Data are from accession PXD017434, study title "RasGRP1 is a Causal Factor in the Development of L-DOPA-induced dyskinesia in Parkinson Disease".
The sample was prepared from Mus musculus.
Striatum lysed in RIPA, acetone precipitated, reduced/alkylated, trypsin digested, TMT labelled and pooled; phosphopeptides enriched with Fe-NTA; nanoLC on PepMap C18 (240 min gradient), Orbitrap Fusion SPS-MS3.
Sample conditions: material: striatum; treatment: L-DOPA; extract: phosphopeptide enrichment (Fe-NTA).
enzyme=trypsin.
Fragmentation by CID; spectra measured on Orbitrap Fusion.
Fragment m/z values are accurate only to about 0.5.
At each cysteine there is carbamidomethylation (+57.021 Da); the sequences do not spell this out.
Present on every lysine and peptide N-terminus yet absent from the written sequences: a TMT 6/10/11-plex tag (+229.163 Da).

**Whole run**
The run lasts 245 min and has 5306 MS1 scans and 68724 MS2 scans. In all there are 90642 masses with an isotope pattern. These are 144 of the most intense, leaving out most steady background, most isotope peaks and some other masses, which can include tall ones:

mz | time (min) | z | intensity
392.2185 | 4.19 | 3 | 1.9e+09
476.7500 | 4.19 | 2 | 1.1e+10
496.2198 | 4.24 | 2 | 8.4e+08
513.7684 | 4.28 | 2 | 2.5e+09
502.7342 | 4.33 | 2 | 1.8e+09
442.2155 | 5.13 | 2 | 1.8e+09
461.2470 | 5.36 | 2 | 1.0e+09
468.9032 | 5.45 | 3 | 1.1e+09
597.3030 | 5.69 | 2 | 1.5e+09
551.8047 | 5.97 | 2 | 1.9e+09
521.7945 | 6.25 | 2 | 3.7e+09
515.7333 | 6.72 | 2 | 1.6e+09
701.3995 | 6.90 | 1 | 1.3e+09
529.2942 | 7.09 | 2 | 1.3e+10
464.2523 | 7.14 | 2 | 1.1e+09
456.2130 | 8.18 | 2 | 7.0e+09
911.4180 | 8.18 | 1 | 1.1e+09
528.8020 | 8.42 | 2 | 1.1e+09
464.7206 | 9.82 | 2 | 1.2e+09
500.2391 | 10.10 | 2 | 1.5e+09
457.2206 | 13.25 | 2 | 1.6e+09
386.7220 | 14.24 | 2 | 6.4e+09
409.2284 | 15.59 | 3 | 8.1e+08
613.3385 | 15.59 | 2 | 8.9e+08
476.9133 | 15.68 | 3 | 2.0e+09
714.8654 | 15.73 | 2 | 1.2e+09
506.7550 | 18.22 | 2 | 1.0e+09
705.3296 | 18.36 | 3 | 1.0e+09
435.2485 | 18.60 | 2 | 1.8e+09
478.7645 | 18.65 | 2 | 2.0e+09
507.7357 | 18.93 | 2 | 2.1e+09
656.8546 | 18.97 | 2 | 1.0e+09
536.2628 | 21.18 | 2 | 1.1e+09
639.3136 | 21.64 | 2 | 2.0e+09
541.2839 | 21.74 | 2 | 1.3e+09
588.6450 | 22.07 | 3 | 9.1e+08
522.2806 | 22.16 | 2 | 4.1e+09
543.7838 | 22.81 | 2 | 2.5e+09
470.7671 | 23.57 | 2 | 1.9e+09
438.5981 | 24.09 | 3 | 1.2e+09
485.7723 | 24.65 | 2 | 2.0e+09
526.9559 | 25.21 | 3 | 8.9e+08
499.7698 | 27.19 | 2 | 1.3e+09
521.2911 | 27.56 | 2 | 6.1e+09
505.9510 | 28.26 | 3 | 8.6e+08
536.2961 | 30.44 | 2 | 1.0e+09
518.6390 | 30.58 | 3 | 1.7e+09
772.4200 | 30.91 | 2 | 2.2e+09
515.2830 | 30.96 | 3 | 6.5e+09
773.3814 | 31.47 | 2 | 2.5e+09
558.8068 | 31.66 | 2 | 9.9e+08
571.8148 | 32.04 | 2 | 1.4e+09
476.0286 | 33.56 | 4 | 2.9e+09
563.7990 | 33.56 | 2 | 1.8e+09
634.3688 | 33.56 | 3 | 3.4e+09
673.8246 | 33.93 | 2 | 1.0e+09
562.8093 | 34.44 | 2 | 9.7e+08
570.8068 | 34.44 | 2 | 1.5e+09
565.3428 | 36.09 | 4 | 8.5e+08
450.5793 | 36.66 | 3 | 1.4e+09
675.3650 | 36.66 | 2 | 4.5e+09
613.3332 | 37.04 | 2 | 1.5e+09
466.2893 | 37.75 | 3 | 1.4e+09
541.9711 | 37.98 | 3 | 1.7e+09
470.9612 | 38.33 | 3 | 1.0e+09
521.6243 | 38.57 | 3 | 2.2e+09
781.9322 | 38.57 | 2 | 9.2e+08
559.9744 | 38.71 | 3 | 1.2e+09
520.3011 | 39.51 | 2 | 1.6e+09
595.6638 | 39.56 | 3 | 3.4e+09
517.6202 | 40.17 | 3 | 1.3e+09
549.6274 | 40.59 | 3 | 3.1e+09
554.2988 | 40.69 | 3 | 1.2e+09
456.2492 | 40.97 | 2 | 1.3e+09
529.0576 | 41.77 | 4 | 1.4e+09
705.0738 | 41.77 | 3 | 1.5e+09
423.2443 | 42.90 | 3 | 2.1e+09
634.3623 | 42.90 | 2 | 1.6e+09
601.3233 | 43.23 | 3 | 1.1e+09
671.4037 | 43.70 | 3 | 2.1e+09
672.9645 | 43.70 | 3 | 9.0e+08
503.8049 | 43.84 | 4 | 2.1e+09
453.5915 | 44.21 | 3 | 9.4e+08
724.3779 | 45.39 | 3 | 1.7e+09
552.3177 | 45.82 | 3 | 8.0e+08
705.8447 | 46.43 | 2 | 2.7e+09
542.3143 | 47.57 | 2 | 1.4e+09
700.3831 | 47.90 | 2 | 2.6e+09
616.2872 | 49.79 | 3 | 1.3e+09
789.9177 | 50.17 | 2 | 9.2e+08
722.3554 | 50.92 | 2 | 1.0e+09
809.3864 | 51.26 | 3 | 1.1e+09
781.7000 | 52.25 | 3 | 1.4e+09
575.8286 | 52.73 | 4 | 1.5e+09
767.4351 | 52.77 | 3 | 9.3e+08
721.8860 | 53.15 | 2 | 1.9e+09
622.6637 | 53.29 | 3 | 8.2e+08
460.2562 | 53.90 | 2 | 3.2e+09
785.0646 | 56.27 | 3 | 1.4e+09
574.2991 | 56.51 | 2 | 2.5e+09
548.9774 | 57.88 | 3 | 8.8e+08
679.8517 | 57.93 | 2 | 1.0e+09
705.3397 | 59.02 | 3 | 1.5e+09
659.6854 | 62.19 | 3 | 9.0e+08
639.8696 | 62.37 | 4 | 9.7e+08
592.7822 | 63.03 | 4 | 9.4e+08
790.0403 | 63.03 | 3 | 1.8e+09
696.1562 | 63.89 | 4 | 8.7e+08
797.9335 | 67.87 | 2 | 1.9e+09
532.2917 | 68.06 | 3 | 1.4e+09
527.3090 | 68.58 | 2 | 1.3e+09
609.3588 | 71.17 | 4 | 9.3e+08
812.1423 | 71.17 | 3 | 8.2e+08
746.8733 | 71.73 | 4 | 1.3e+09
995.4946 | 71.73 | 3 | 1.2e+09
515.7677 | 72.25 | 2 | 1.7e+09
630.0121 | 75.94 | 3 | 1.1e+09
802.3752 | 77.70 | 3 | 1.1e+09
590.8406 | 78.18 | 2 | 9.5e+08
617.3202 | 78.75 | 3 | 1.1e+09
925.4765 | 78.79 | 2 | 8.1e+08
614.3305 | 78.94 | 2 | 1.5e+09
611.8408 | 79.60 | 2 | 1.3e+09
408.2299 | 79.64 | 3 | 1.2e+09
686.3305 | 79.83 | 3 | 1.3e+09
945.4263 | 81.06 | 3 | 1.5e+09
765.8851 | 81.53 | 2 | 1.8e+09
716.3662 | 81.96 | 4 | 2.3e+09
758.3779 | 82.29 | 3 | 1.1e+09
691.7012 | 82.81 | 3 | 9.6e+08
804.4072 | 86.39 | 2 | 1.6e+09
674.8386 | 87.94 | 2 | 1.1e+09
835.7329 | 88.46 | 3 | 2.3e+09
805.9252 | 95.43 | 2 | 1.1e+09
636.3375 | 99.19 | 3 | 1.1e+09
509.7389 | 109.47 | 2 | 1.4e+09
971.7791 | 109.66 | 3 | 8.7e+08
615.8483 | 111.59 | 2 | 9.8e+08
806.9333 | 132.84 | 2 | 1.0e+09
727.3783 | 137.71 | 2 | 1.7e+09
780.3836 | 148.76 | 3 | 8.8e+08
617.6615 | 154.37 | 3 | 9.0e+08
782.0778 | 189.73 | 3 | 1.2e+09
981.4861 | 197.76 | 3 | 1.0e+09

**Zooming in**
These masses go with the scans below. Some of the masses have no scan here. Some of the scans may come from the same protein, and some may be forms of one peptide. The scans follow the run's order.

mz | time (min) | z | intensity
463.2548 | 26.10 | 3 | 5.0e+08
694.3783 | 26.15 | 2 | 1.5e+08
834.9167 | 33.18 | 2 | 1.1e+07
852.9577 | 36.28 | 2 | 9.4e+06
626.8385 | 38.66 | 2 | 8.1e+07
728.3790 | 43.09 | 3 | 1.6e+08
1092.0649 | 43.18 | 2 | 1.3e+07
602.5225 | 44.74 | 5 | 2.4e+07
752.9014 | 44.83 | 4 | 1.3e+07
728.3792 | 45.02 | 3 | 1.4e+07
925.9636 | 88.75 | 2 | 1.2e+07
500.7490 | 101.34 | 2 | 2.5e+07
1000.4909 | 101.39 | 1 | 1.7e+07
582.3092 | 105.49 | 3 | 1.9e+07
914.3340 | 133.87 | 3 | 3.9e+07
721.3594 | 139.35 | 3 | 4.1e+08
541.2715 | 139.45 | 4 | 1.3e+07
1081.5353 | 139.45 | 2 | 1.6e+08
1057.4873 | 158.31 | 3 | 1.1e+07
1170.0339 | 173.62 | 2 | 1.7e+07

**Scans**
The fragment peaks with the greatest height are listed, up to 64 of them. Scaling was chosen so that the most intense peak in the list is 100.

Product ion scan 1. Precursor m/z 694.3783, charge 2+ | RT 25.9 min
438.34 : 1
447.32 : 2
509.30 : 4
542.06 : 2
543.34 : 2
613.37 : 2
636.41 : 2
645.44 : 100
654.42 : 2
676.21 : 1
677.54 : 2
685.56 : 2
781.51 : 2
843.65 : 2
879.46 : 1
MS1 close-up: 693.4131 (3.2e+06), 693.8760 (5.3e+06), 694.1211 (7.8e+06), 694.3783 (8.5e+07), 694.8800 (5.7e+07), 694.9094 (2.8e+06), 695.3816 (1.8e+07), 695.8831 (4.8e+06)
Sequence: HAAPAPS[Phospho]AK [near certain, 99%]
Source protein: Dihydropyrimidinase-related protein 1 (Crmp1, P97427)
Peak assignments:
y2	447.32
b3	509.30
b5	677.54
y4-H3PO4	613.37
y6-H3PO4	781.51
b7-H3PO4	843.65
parent-H3PO4++	645.44

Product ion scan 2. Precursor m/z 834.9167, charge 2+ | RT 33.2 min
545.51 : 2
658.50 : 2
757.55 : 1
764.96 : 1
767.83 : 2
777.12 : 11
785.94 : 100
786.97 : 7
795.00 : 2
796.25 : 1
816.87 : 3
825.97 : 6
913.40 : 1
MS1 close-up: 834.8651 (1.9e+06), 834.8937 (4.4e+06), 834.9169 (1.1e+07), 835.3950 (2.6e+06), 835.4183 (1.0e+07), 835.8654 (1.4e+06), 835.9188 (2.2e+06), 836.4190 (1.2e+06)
Sequence: QGSGRES[Phospho]PSLVSR [toss-up, 45%]; or QGS[Phospho]GRESPSLVSR [long shot, 10%]; or anything else [toss-up, 45%]
Source protein: Ataxin-2-like protein (Atxn2l, Q7TQH0), if the peptide is right
Peak assignments for the leading candidate:
y6	658.50
b7-H3PO4	913.40
parent-H3PO4++	785.94
parent-H2O++	825.97

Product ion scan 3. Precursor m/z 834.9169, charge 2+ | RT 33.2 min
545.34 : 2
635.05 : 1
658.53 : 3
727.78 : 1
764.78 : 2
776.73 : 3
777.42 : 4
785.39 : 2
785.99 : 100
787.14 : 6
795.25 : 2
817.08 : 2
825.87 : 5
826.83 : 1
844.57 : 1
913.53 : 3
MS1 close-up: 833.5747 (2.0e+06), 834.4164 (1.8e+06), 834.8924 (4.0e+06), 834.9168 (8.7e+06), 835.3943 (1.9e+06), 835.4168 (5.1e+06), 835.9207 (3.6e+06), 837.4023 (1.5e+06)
Sequence: QGSGRES[Phospho]PSLVSR [toss-up, 45%]; or QGS[Phospho]GRESPSLVSR [long shot, 10%]; or anything else [toss-up, 45%]
Source protein: Ataxin-2-like protein (Atxn2l, Q7TQH0), if the peptide is right
Peak assignments for the leading candidate:
y6	658.53
b6	844.57
b7-H3PO4	913.53
parent-H3PO4++	785.99

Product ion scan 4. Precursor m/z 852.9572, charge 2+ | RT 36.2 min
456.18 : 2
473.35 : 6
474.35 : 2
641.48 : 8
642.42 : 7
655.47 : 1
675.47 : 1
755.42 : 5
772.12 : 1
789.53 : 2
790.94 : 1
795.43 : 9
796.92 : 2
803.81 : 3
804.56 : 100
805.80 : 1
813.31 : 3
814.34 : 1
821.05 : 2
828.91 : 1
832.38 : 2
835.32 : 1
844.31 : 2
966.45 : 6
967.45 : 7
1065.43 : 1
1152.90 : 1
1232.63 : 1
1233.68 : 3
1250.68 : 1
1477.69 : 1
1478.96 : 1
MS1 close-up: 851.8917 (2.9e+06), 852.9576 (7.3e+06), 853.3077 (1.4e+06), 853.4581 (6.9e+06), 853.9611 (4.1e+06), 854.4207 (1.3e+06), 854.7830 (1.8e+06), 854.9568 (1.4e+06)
Sequence: PEPSRST[Phospho]PAPK [likely, 75%]; or PEPSRS[Phospho]TPAPK [long shot, 15%]
Source protein: H2B.U histone 2 (H2bu2, Q9D2U9)
Peak assignments for the leading candidate:
y2	473.35
y4	641.48
y7-H3PO4	967.45
b7-H3PO4	966.45

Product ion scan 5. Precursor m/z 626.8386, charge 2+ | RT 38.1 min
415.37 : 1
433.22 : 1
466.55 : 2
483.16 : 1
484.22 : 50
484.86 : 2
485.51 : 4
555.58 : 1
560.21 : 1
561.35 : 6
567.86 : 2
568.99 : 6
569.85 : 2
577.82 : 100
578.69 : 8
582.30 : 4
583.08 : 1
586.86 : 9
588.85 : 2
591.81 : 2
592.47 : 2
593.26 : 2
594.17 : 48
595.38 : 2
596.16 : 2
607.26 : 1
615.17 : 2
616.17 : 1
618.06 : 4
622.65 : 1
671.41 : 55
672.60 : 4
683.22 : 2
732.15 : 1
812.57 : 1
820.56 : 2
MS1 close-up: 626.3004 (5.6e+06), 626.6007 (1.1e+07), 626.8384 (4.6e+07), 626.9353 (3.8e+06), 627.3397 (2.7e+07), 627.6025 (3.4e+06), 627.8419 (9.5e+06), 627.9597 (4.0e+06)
Sequence: unknown

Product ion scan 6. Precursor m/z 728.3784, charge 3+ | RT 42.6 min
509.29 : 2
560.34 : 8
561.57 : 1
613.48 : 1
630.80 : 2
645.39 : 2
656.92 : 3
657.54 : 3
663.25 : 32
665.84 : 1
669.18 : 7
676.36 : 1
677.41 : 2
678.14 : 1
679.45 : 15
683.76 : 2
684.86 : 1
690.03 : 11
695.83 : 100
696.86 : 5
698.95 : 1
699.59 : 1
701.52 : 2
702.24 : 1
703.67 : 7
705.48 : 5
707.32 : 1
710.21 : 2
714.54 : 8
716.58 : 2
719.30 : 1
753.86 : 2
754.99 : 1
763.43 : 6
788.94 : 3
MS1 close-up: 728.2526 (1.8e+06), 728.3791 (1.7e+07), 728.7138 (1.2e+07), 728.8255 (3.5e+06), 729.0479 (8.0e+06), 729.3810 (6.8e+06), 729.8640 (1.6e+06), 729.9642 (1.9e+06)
Sequence: HAAPAPSAKS[Phospho]S[Phospho]PSK [toss-up, 50%]; or HAAPAPS[Phospho]AKSS[Phospho]PSK [toss-up, 40%]; or HAAPAPS[Phospho]AKS[Phospho]SPSK [long shot, 5%]
Source protein: Dihydropyrimidinase-related protein 1 (Crmp1, P97427)
Peak assignments for the leading candidate:
y3	560.34
y9++	753.86
b3	509.29
b5	677.41
y11-H3PO4++	788.94
b11-H3PO4++	763.43
parent-H3PO4+++	695.83

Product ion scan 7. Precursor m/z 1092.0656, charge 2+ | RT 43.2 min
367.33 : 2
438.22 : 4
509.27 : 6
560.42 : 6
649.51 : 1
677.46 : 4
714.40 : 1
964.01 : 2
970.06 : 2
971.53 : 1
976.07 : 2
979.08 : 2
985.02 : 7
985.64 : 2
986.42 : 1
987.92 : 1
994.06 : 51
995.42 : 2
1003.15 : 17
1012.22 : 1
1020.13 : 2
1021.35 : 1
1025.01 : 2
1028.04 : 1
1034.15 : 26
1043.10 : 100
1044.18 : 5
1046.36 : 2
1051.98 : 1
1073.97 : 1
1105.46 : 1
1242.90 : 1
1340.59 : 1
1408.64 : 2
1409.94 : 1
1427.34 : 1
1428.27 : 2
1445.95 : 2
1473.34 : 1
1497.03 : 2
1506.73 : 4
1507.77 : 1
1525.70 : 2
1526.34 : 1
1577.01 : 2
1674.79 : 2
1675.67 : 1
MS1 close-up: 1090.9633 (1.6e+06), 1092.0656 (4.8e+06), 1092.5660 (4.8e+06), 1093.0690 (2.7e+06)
Sequence: HAAPAPS[Phospho]AKSS[Phospho]PSK [likely, 80%]; or HAAPAPS[Phospho]AKS[Phospho]SPSK [long shot, 15%]
Source protein: Dihydropyrimidinase-related protein 1 (Crmp1, P97427)
Peak assignments for the leading candidate:
y3	560.42
y9	1506.73
b2	438.22
b3	509.27
b5	677.46
y11-H3PO4	1577.01
b8-NH3	995.42
b11-H3PO4	1525.70
parent-H3PO4++	1043.10
y9 M+1	1507.77

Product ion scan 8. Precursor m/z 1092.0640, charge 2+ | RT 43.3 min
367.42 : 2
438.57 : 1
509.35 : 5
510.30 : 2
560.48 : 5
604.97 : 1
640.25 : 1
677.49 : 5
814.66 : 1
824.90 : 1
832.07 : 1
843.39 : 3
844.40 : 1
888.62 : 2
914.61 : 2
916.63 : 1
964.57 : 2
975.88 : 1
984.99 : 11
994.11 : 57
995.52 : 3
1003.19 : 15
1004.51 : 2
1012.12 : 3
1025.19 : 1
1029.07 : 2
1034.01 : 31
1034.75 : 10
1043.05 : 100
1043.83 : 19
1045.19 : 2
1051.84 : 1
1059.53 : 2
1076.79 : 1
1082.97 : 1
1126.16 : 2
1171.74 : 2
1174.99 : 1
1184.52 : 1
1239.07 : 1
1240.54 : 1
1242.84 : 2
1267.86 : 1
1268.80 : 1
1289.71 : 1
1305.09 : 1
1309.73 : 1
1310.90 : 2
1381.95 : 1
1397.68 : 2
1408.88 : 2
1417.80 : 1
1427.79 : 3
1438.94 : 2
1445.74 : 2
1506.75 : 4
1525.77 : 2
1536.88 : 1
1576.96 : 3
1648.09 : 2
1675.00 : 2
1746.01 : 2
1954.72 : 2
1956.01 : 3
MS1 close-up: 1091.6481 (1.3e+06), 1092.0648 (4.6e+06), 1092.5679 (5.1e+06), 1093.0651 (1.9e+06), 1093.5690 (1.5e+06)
Against scan 1, this peptide measures about 795.37 Da heavier. Shared peaks include scan 1's b3 and b5. Moved by the same mass: that scan's y2 to 1242.84 (y7 here).
Sequence: HAAPAPS[Phospho]AKS[Phospho]SPSK [toss-up, 60%]; or HAAPAPS[Phospho]AKSS[Phospho]PSK [long shot, 30%]
Source protein: Dihydropyrimidinase-related protein 1 (Crmp1, P97427)
Peak assignments for the leading candidate:
y3	560.48
y7	1242.84
y9	1506.75
y11	1675.00
b3	509.35
b5	677.49
y9-H3PO4	1408.88
y11-H3PO4	1576.96
b7-H3PO4	843.39
b8-H3PO4	914.61
b8-NH3	995.52
b10-H3PO4	1438.94
parent-H3PO4++	1043.05
b3 M+1	510.30
b7-H3PO4 M+1	844.40

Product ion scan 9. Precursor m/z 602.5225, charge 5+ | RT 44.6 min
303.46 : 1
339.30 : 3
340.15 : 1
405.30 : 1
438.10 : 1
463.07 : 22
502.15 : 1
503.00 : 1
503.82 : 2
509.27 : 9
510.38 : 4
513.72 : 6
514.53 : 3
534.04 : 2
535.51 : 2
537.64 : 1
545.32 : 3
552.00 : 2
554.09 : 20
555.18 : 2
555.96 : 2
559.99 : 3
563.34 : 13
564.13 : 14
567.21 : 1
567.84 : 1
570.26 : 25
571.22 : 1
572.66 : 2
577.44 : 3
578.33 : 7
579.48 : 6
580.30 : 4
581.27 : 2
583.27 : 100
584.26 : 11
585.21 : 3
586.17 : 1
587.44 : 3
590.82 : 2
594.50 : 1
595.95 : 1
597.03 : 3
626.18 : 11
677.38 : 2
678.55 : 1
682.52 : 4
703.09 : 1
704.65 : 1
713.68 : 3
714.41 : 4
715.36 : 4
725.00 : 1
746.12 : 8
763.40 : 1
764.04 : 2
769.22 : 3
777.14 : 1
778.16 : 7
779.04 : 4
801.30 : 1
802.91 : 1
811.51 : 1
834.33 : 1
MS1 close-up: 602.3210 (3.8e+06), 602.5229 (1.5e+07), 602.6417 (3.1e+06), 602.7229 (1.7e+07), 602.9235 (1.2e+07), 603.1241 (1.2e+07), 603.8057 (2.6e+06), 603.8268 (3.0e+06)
Sequence: HAAPAPSAKS[Phospho]S[Phospho]PSKHQPPPIR [toss-up, 40%]; or HAAPAPS[Phospho]AKSS[Phospho]PSKHQPPPIR [long shot, 20%]; or HAAPAPSAKSS[Phospho]PS[Phospho]KHQPPPIR [long shot, 15%]; or HAAPAPSAKS[Phospho]SPS[Phospho]KHQPPPIR [long shot, 5%]; or anything else [long shot, 20%]
Source protein: Dihydropyrimidinase-related protein 1 (Crmp1, P97427), if the peptide is right
Peak assignments for the leading candidate:
y10+++	463.07
b3	509.27
parent-H3PO4^5	583.27
b3 M+1	510.38

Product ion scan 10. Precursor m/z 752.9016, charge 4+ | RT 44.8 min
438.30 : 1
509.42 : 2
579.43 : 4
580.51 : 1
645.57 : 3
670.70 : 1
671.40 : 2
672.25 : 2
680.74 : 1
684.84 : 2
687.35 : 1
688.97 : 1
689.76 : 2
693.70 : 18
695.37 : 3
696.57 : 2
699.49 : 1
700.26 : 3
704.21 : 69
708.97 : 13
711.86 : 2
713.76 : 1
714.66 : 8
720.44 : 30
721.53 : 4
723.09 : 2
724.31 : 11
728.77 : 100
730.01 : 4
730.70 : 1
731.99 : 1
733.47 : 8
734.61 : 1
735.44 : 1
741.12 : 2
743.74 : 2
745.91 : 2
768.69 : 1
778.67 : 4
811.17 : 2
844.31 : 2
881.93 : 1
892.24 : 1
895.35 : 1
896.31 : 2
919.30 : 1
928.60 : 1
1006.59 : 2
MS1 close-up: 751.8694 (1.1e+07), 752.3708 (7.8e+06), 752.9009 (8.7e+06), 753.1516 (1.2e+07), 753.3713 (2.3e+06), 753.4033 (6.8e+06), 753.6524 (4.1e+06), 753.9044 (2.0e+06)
Sequence: HAAPAPSAKSS[Phospho]PS[Phospho]KHQPPPIR [likely, 70%]; or HAAPAPSAKS[Phospho]S[Phospho]PSKHQPPPIR [long shot, 15%]; or HAAPAPSAKS[Phospho]SPS[Phospho]KHQPPPIR [long shot, 5%]; or HAAPAPS[Phospho]AKSS[Phospho]PSKHQPPPIR [long shot, 5%]
Source protein: Dihydropyrimidinase-related protein 1 (Crmp1, P97427)
Peak assignments for the leading candidate:
y5	579.43
y10++	733.47
b9++	645.57
y10-H2O++	724.31
parent-H3PO4++++	728.77
y5 M+1	580.51

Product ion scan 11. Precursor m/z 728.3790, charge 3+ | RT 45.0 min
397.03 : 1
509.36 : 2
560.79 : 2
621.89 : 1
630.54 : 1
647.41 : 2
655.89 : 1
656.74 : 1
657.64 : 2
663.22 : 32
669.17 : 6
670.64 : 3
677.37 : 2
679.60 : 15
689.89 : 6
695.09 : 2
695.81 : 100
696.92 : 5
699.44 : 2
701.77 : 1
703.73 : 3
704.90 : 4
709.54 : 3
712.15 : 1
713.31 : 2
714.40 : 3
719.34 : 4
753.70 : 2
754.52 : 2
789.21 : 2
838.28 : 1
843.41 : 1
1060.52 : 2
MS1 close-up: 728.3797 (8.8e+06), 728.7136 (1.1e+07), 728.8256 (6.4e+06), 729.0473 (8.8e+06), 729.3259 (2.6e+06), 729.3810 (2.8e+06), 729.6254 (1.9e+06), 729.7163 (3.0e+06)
Sequence: HAAPAPS[Phospho]AKS[Phospho]SPSK [toss-up, 45%]; or HAAPAPS[Phospho]AKSS[Phospho]PSK [long shot, 30%]; or HAAPAPSAKS[Phospho]S[Phospho]PSK [long shot, 10%]; or HAAPAPSAKSS[Phospho]PS[Phospho]K [long shot, 5%]
Source protein: Dihydropyrimidinase-related protein 1 (Crmp1, P97427)
Peak assignments for the leading candidate:
y4	647.41
b5	677.37
y9-H3PO4++	704.90
b7-H3PO4	843.41
parent-H3PO4+++	695.81

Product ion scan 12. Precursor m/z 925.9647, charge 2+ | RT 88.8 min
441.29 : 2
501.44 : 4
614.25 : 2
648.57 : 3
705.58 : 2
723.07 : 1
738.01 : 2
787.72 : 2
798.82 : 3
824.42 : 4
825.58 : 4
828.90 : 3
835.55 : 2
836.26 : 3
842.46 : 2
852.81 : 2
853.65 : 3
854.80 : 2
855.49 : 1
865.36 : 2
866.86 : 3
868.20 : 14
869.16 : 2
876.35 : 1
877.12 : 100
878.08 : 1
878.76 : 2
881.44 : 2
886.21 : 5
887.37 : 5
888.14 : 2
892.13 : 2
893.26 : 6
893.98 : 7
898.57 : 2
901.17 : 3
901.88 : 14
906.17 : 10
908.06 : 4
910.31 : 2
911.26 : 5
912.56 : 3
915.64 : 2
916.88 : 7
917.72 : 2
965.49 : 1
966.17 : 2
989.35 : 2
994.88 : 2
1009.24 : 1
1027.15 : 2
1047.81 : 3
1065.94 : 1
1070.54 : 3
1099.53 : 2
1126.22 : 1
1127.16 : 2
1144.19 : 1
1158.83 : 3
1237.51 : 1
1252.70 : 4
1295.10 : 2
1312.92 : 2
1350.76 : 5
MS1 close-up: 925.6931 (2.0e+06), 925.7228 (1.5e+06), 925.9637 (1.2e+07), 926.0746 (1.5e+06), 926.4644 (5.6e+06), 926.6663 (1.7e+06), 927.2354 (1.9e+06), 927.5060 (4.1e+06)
Sequence: AAS[Phospho]QGSESPLLPTQR [likely, 75%]; or AASQGS[Phospho]ESPLLPTQR [long shot, 10%]; or anything else [long shot, 15%]
Source protein: SH3 and PX domain-containing protein 2A (Sh3pxd2a, O89032)
Peak assignments for the leading candidate:
y4	501.44
y5	614.25
y7	824.42
b11	1350.76
b3-H3PO4	441.29
b7-H3PO4	842.46
b11-H3PO4	1252.70
parent-H3PO4++	877.12

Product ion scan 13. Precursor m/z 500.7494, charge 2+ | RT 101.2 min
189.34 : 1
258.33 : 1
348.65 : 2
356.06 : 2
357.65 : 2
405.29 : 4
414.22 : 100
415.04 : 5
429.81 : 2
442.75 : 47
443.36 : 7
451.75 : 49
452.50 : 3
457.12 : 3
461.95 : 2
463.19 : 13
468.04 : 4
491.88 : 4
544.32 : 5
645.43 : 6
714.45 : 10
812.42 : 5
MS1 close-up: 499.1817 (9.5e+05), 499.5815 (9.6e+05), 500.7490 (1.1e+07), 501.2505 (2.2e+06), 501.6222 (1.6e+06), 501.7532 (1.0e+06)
Sequence: SNITS[Phospho]LG [very likely, 95%]
Source protein: Dihydropyrimidinase-related protein 1 (Crmp1, P97427)
Peak assignments:
y3	356.06
y4	457.12
b3	544.32
b4	645.43
b5	812.42
y3-H3PO4	258.33
b2-NH3	414.22
b5-H3PO4	714.45
parent-H3PO4++	451.75
parent-H2O++	491.88
b2-NH3 M+1	415.04

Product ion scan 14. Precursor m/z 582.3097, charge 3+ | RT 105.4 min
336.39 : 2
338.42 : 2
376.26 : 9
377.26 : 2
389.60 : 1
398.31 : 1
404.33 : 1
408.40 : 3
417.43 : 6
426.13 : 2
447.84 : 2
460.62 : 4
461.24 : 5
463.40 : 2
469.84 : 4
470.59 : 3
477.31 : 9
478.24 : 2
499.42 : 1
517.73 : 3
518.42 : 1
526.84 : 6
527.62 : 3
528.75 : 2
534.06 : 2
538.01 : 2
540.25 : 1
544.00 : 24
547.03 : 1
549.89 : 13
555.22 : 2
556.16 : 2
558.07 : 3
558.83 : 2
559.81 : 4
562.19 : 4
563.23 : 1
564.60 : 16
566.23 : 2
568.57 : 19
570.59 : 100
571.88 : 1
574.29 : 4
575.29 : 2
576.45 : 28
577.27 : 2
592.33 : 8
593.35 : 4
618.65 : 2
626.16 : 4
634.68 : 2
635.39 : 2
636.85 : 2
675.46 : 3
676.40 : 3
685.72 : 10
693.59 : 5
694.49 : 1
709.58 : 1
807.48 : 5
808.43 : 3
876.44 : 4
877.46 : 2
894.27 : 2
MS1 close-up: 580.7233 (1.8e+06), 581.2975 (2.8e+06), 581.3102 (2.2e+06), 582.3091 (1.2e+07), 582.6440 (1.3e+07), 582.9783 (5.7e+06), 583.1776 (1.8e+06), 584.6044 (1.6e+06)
Sequence: SLS[Phospho]PLSGTTDTK [likely, 75%]; or S[Phospho]LSPLSGTTDTK [long shot, 20%]
Source protein: Apoptotic chromatin condensation inducer in the nucleus (Acin1, Q9JIX8)
Peak assignments for the leading candidate:
y1	376.26
y2	477.31
y3	592.33
y7++	469.84
b5	807.48
b11++	685.72
y3-H2O	574.29
b6-H2O	876.44
b9-H2O++	568.57
parent-H3PO4+++	549.89
parent-H2O+++	576.45
y1 M+1	377.26
y2 M+1	478.24
y3 M+1	593.35
b5 M+1	808.43
b6-H2O M+1	877.46

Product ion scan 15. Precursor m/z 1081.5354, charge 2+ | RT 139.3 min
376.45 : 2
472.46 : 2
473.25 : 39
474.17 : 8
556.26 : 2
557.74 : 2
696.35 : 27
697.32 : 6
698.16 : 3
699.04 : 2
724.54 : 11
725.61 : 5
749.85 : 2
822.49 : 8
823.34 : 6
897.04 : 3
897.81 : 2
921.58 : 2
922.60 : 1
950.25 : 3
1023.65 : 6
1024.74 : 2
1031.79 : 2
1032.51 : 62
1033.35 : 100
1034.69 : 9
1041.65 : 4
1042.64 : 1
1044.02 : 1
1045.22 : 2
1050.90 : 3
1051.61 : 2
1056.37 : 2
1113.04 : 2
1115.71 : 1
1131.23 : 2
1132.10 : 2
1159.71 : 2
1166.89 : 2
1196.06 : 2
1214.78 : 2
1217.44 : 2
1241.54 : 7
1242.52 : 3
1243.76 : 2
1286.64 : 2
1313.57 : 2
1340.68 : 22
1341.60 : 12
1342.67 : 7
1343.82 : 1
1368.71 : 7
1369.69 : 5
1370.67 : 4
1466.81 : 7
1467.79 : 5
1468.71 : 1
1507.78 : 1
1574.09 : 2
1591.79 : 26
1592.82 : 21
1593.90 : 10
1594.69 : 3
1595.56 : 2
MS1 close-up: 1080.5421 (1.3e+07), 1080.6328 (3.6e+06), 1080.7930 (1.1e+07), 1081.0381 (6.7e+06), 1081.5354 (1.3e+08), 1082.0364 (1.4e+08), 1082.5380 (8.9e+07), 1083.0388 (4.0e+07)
Sequence: GMYDGPVYEVPAT[Phospho]PK [near certain, 99%]
Source protein: Dihydropyrimidinase-related protein 1 (Crmp1, P97427)
Peak assignments:
y2	473.25
y5	822.49
y6	921.58
y11	1466.81
b4	696.35
b9	1241.54
b10	1340.68
y3-H3PO4	556.26
y5-H3PO4	724.54
y8-H3PO4	1115.71
y9-H3PO4	1214.78
y11-H3PO4	1368.71
b13-H3PO4	1591.79
parent-H3PO4++	1032.51
y2 M+1	474.17
b4 M+1	697.32
y5-H3PO4 M+1	725.61
b9 M+1	1242.52
b10 M+1	1341.60
y11-H3PO4 M+1	1369.69
y11 M+1	1467.79
b13-H3PO4 M+1	1592.82

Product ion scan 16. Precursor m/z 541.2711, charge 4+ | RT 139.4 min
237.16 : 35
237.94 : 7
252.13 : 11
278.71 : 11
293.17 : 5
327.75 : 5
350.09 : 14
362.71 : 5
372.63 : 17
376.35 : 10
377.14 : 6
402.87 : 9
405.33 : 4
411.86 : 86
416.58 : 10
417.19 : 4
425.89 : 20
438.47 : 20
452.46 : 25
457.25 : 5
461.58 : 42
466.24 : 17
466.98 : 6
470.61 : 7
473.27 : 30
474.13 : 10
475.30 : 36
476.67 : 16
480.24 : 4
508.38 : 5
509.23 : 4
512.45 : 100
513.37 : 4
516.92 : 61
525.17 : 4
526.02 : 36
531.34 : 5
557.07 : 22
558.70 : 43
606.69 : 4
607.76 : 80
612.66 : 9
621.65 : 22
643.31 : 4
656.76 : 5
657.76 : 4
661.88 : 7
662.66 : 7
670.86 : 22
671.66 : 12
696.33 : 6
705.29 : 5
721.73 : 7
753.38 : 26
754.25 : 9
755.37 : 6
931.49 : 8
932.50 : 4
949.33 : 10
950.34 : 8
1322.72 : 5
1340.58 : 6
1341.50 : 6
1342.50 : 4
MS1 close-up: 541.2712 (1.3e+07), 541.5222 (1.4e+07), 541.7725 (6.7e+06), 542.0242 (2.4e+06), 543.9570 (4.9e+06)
The same neutral mass as scan 15, in a different charge state and at about the same time. Shared peaks include scan 15's b4, b10 and y2.
Sequence: GMYDGPVYEVPAT[Phospho]PK [near certain, 99%]
Source protein: Dihydropyrimidinase-related protein 1 (Crmp1, P97427)
Peak assignments:
y1	376.35
y2	473.27
y2++	237.16
y3++	327.75
y5++	411.86
y6++	461.58
y7++	526.02
y8++	607.76
y10++	705.29
b4	696.33
b5	753.38
b6++	425.89
b7	949.33
b7++	475.30
b8++	557.07
b9++	621.65
b10	1340.58
b10++	670.86
y3-H3PO4++	278.71
y5-H3PO4++	362.71
y7-H3PO4++	476.67
y8-H3PO4++	558.70
b7-H2O	931.49
b7-H2O++	466.24
b10-H2O	1322.72
b10-H2O++	661.88
parent-H3PO4++++	516.92
y2 M+1	474.13
b5 M+1	754.25
b7-H2O M+1	932.50
b10 M+1	1341.50

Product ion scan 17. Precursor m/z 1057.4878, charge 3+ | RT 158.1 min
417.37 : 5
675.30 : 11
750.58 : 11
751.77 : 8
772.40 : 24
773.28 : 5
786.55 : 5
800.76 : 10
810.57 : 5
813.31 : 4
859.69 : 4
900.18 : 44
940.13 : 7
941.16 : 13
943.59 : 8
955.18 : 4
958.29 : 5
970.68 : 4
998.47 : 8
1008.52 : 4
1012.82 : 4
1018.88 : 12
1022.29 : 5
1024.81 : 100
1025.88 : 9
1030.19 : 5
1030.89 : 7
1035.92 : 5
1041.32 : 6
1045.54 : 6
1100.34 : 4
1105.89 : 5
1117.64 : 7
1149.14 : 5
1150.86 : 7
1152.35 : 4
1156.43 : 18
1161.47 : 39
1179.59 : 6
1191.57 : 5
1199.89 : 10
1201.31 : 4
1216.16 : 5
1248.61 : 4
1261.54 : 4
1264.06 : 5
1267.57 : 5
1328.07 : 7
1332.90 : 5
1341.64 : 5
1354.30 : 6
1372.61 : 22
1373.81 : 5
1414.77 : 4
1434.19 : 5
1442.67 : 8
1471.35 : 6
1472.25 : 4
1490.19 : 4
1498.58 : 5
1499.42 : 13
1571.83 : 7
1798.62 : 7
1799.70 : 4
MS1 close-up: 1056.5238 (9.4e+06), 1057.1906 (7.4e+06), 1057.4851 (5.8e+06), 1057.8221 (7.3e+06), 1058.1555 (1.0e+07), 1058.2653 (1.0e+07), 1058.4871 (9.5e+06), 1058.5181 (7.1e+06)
Sequence: ATLEQPETDEVEQVSESNS[Phospho]IEELER [likely, 65%]; or ATLEQPETDEVEQVSES[Phospho]NSIEELER [long shot, 30%]
Source protein: STE20-like serine/threonine-protein kinase (Slk, O54988)
Peak assignments for the leading candidate:
y5	675.30
y9	1156.43
y11	1372.61
y13++	800.76
b5	772.40
b7	998.47
b11	1442.67
b12	1571.83
b12++	786.55
b14++	900.18
b15++	943.59
b20++	1248.61
b23++	1434.19
b24++	1498.58
y10-H2O	1267.57
y20++ or b20-H3PO4++	1199.89
parent-H3PO4+++	1024.81
b5 M+1	773.28
y11 M+1	1373.81

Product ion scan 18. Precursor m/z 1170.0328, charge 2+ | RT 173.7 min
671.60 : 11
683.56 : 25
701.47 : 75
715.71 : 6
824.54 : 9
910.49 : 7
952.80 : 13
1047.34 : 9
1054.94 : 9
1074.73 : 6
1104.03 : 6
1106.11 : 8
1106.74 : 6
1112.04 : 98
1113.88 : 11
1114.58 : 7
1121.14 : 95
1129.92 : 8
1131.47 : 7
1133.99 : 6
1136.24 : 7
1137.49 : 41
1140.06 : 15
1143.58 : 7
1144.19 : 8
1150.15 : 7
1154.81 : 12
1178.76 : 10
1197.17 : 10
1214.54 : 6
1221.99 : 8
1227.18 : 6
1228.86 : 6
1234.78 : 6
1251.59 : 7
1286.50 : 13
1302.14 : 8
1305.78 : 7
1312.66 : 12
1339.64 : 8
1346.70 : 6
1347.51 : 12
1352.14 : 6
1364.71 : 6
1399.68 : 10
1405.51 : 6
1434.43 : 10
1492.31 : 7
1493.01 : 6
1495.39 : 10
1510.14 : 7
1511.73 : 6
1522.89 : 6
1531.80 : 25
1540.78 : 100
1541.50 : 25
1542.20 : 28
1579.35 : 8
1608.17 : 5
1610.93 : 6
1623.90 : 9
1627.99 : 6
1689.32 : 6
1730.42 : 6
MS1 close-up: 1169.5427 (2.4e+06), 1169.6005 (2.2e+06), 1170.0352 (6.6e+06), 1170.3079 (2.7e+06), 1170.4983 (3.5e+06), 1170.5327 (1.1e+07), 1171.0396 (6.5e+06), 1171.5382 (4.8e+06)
Sequence: DLSSS[Phospho]PPGPYGQEMYVFR [toss-up, 50%]; or DLSS[Phospho]SPPGPYGQEMYVFR [long shot, 20%]; or DLS[Phospho]SSPPGPYGQEMYVFR [long shot, 15%]
Source protein: 5'-AMP-activated protein kinase subunit beta-2 (Prkab2, Q6PAM0)
Peak assignments for the leading candidate:
y11	1346.70
y13	1540.78
b5-H3PO4	701.47
a11	1339.64
parent-H3PO4++	1121.14

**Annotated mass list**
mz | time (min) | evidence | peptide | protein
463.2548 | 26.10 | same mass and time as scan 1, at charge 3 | HAAPAPS[Phospho]AK | Crmp1
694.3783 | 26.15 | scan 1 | HAAPAPS[Phospho]AK | Crmp1
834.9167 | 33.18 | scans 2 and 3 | QGSGRES[Phospho]PSLVSR (only a guess) | Atxn2l, if the peptide is right
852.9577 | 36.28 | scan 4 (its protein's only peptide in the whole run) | PEPSRST[Phospho]PAPK (site uncertain) | H2bu2 (rests on one peptide)
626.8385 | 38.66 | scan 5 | unlabelled | -
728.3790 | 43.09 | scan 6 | HAAPAPSAKS[Phospho]S[Phospho]PSK (site uncertain) | Crmp1
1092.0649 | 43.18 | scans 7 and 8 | HAAPAPS[Phospho]AKSS[Phospho]PSK (site uncertain) | Crmp1
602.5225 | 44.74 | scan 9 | HAAPAPSAKS[Phospho]S[Phospho]PSKHQPPPIR (only a guess) | Crmp1, if the peptide is right
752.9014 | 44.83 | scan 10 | HAAPAPSAKSS[Phospho]PS[Phospho]KHQPPPIR (site uncertain) | Crmp1
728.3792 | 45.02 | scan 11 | HAAPAPS[Phospho]AKS[Phospho]SPSK (site uncertain) | Crmp1
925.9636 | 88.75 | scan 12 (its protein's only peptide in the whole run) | AAS[Phospho]QGSESPLLPTQR (site uncertain) | Sh3pxd2a (rests on one peptide)
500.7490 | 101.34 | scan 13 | SNITS[Phospho]LG | Crmp1
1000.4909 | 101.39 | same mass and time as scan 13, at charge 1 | SNITS[Phospho]LG | Crmp1
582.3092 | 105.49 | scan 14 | SLS[Phospho]PLSGTTDTK (site uncertain) | Acin1
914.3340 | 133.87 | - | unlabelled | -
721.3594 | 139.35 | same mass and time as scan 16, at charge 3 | GMYDGPVYEVPAT[Phospho]PK | Crmp1
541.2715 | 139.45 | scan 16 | GMYDGPVYEVPAT[Phospho]PK | Crmp1
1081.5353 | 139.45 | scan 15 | GMYDGPVYEVPAT[Phospho]PK | Crmp1
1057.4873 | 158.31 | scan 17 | ATLEQPETDEVEQVSESNS[Phospho]IEELER (site uncertain) | Slk
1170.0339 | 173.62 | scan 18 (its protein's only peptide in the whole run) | DLSSS[Phospho]PPGPYGQEMYVFR (site uncertain) | Prkab2 (rests on one peptide)

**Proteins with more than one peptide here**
- Scans 1, 6, 7, 8, 10, 11, 13, 15 and 16: 5 peptides of Dihydropyrimidinase-related protein 1 (Crmp1, P97427). These scans cover residues 497-532 and 566-572 of its 572 residues. Scan 9 may belong here too.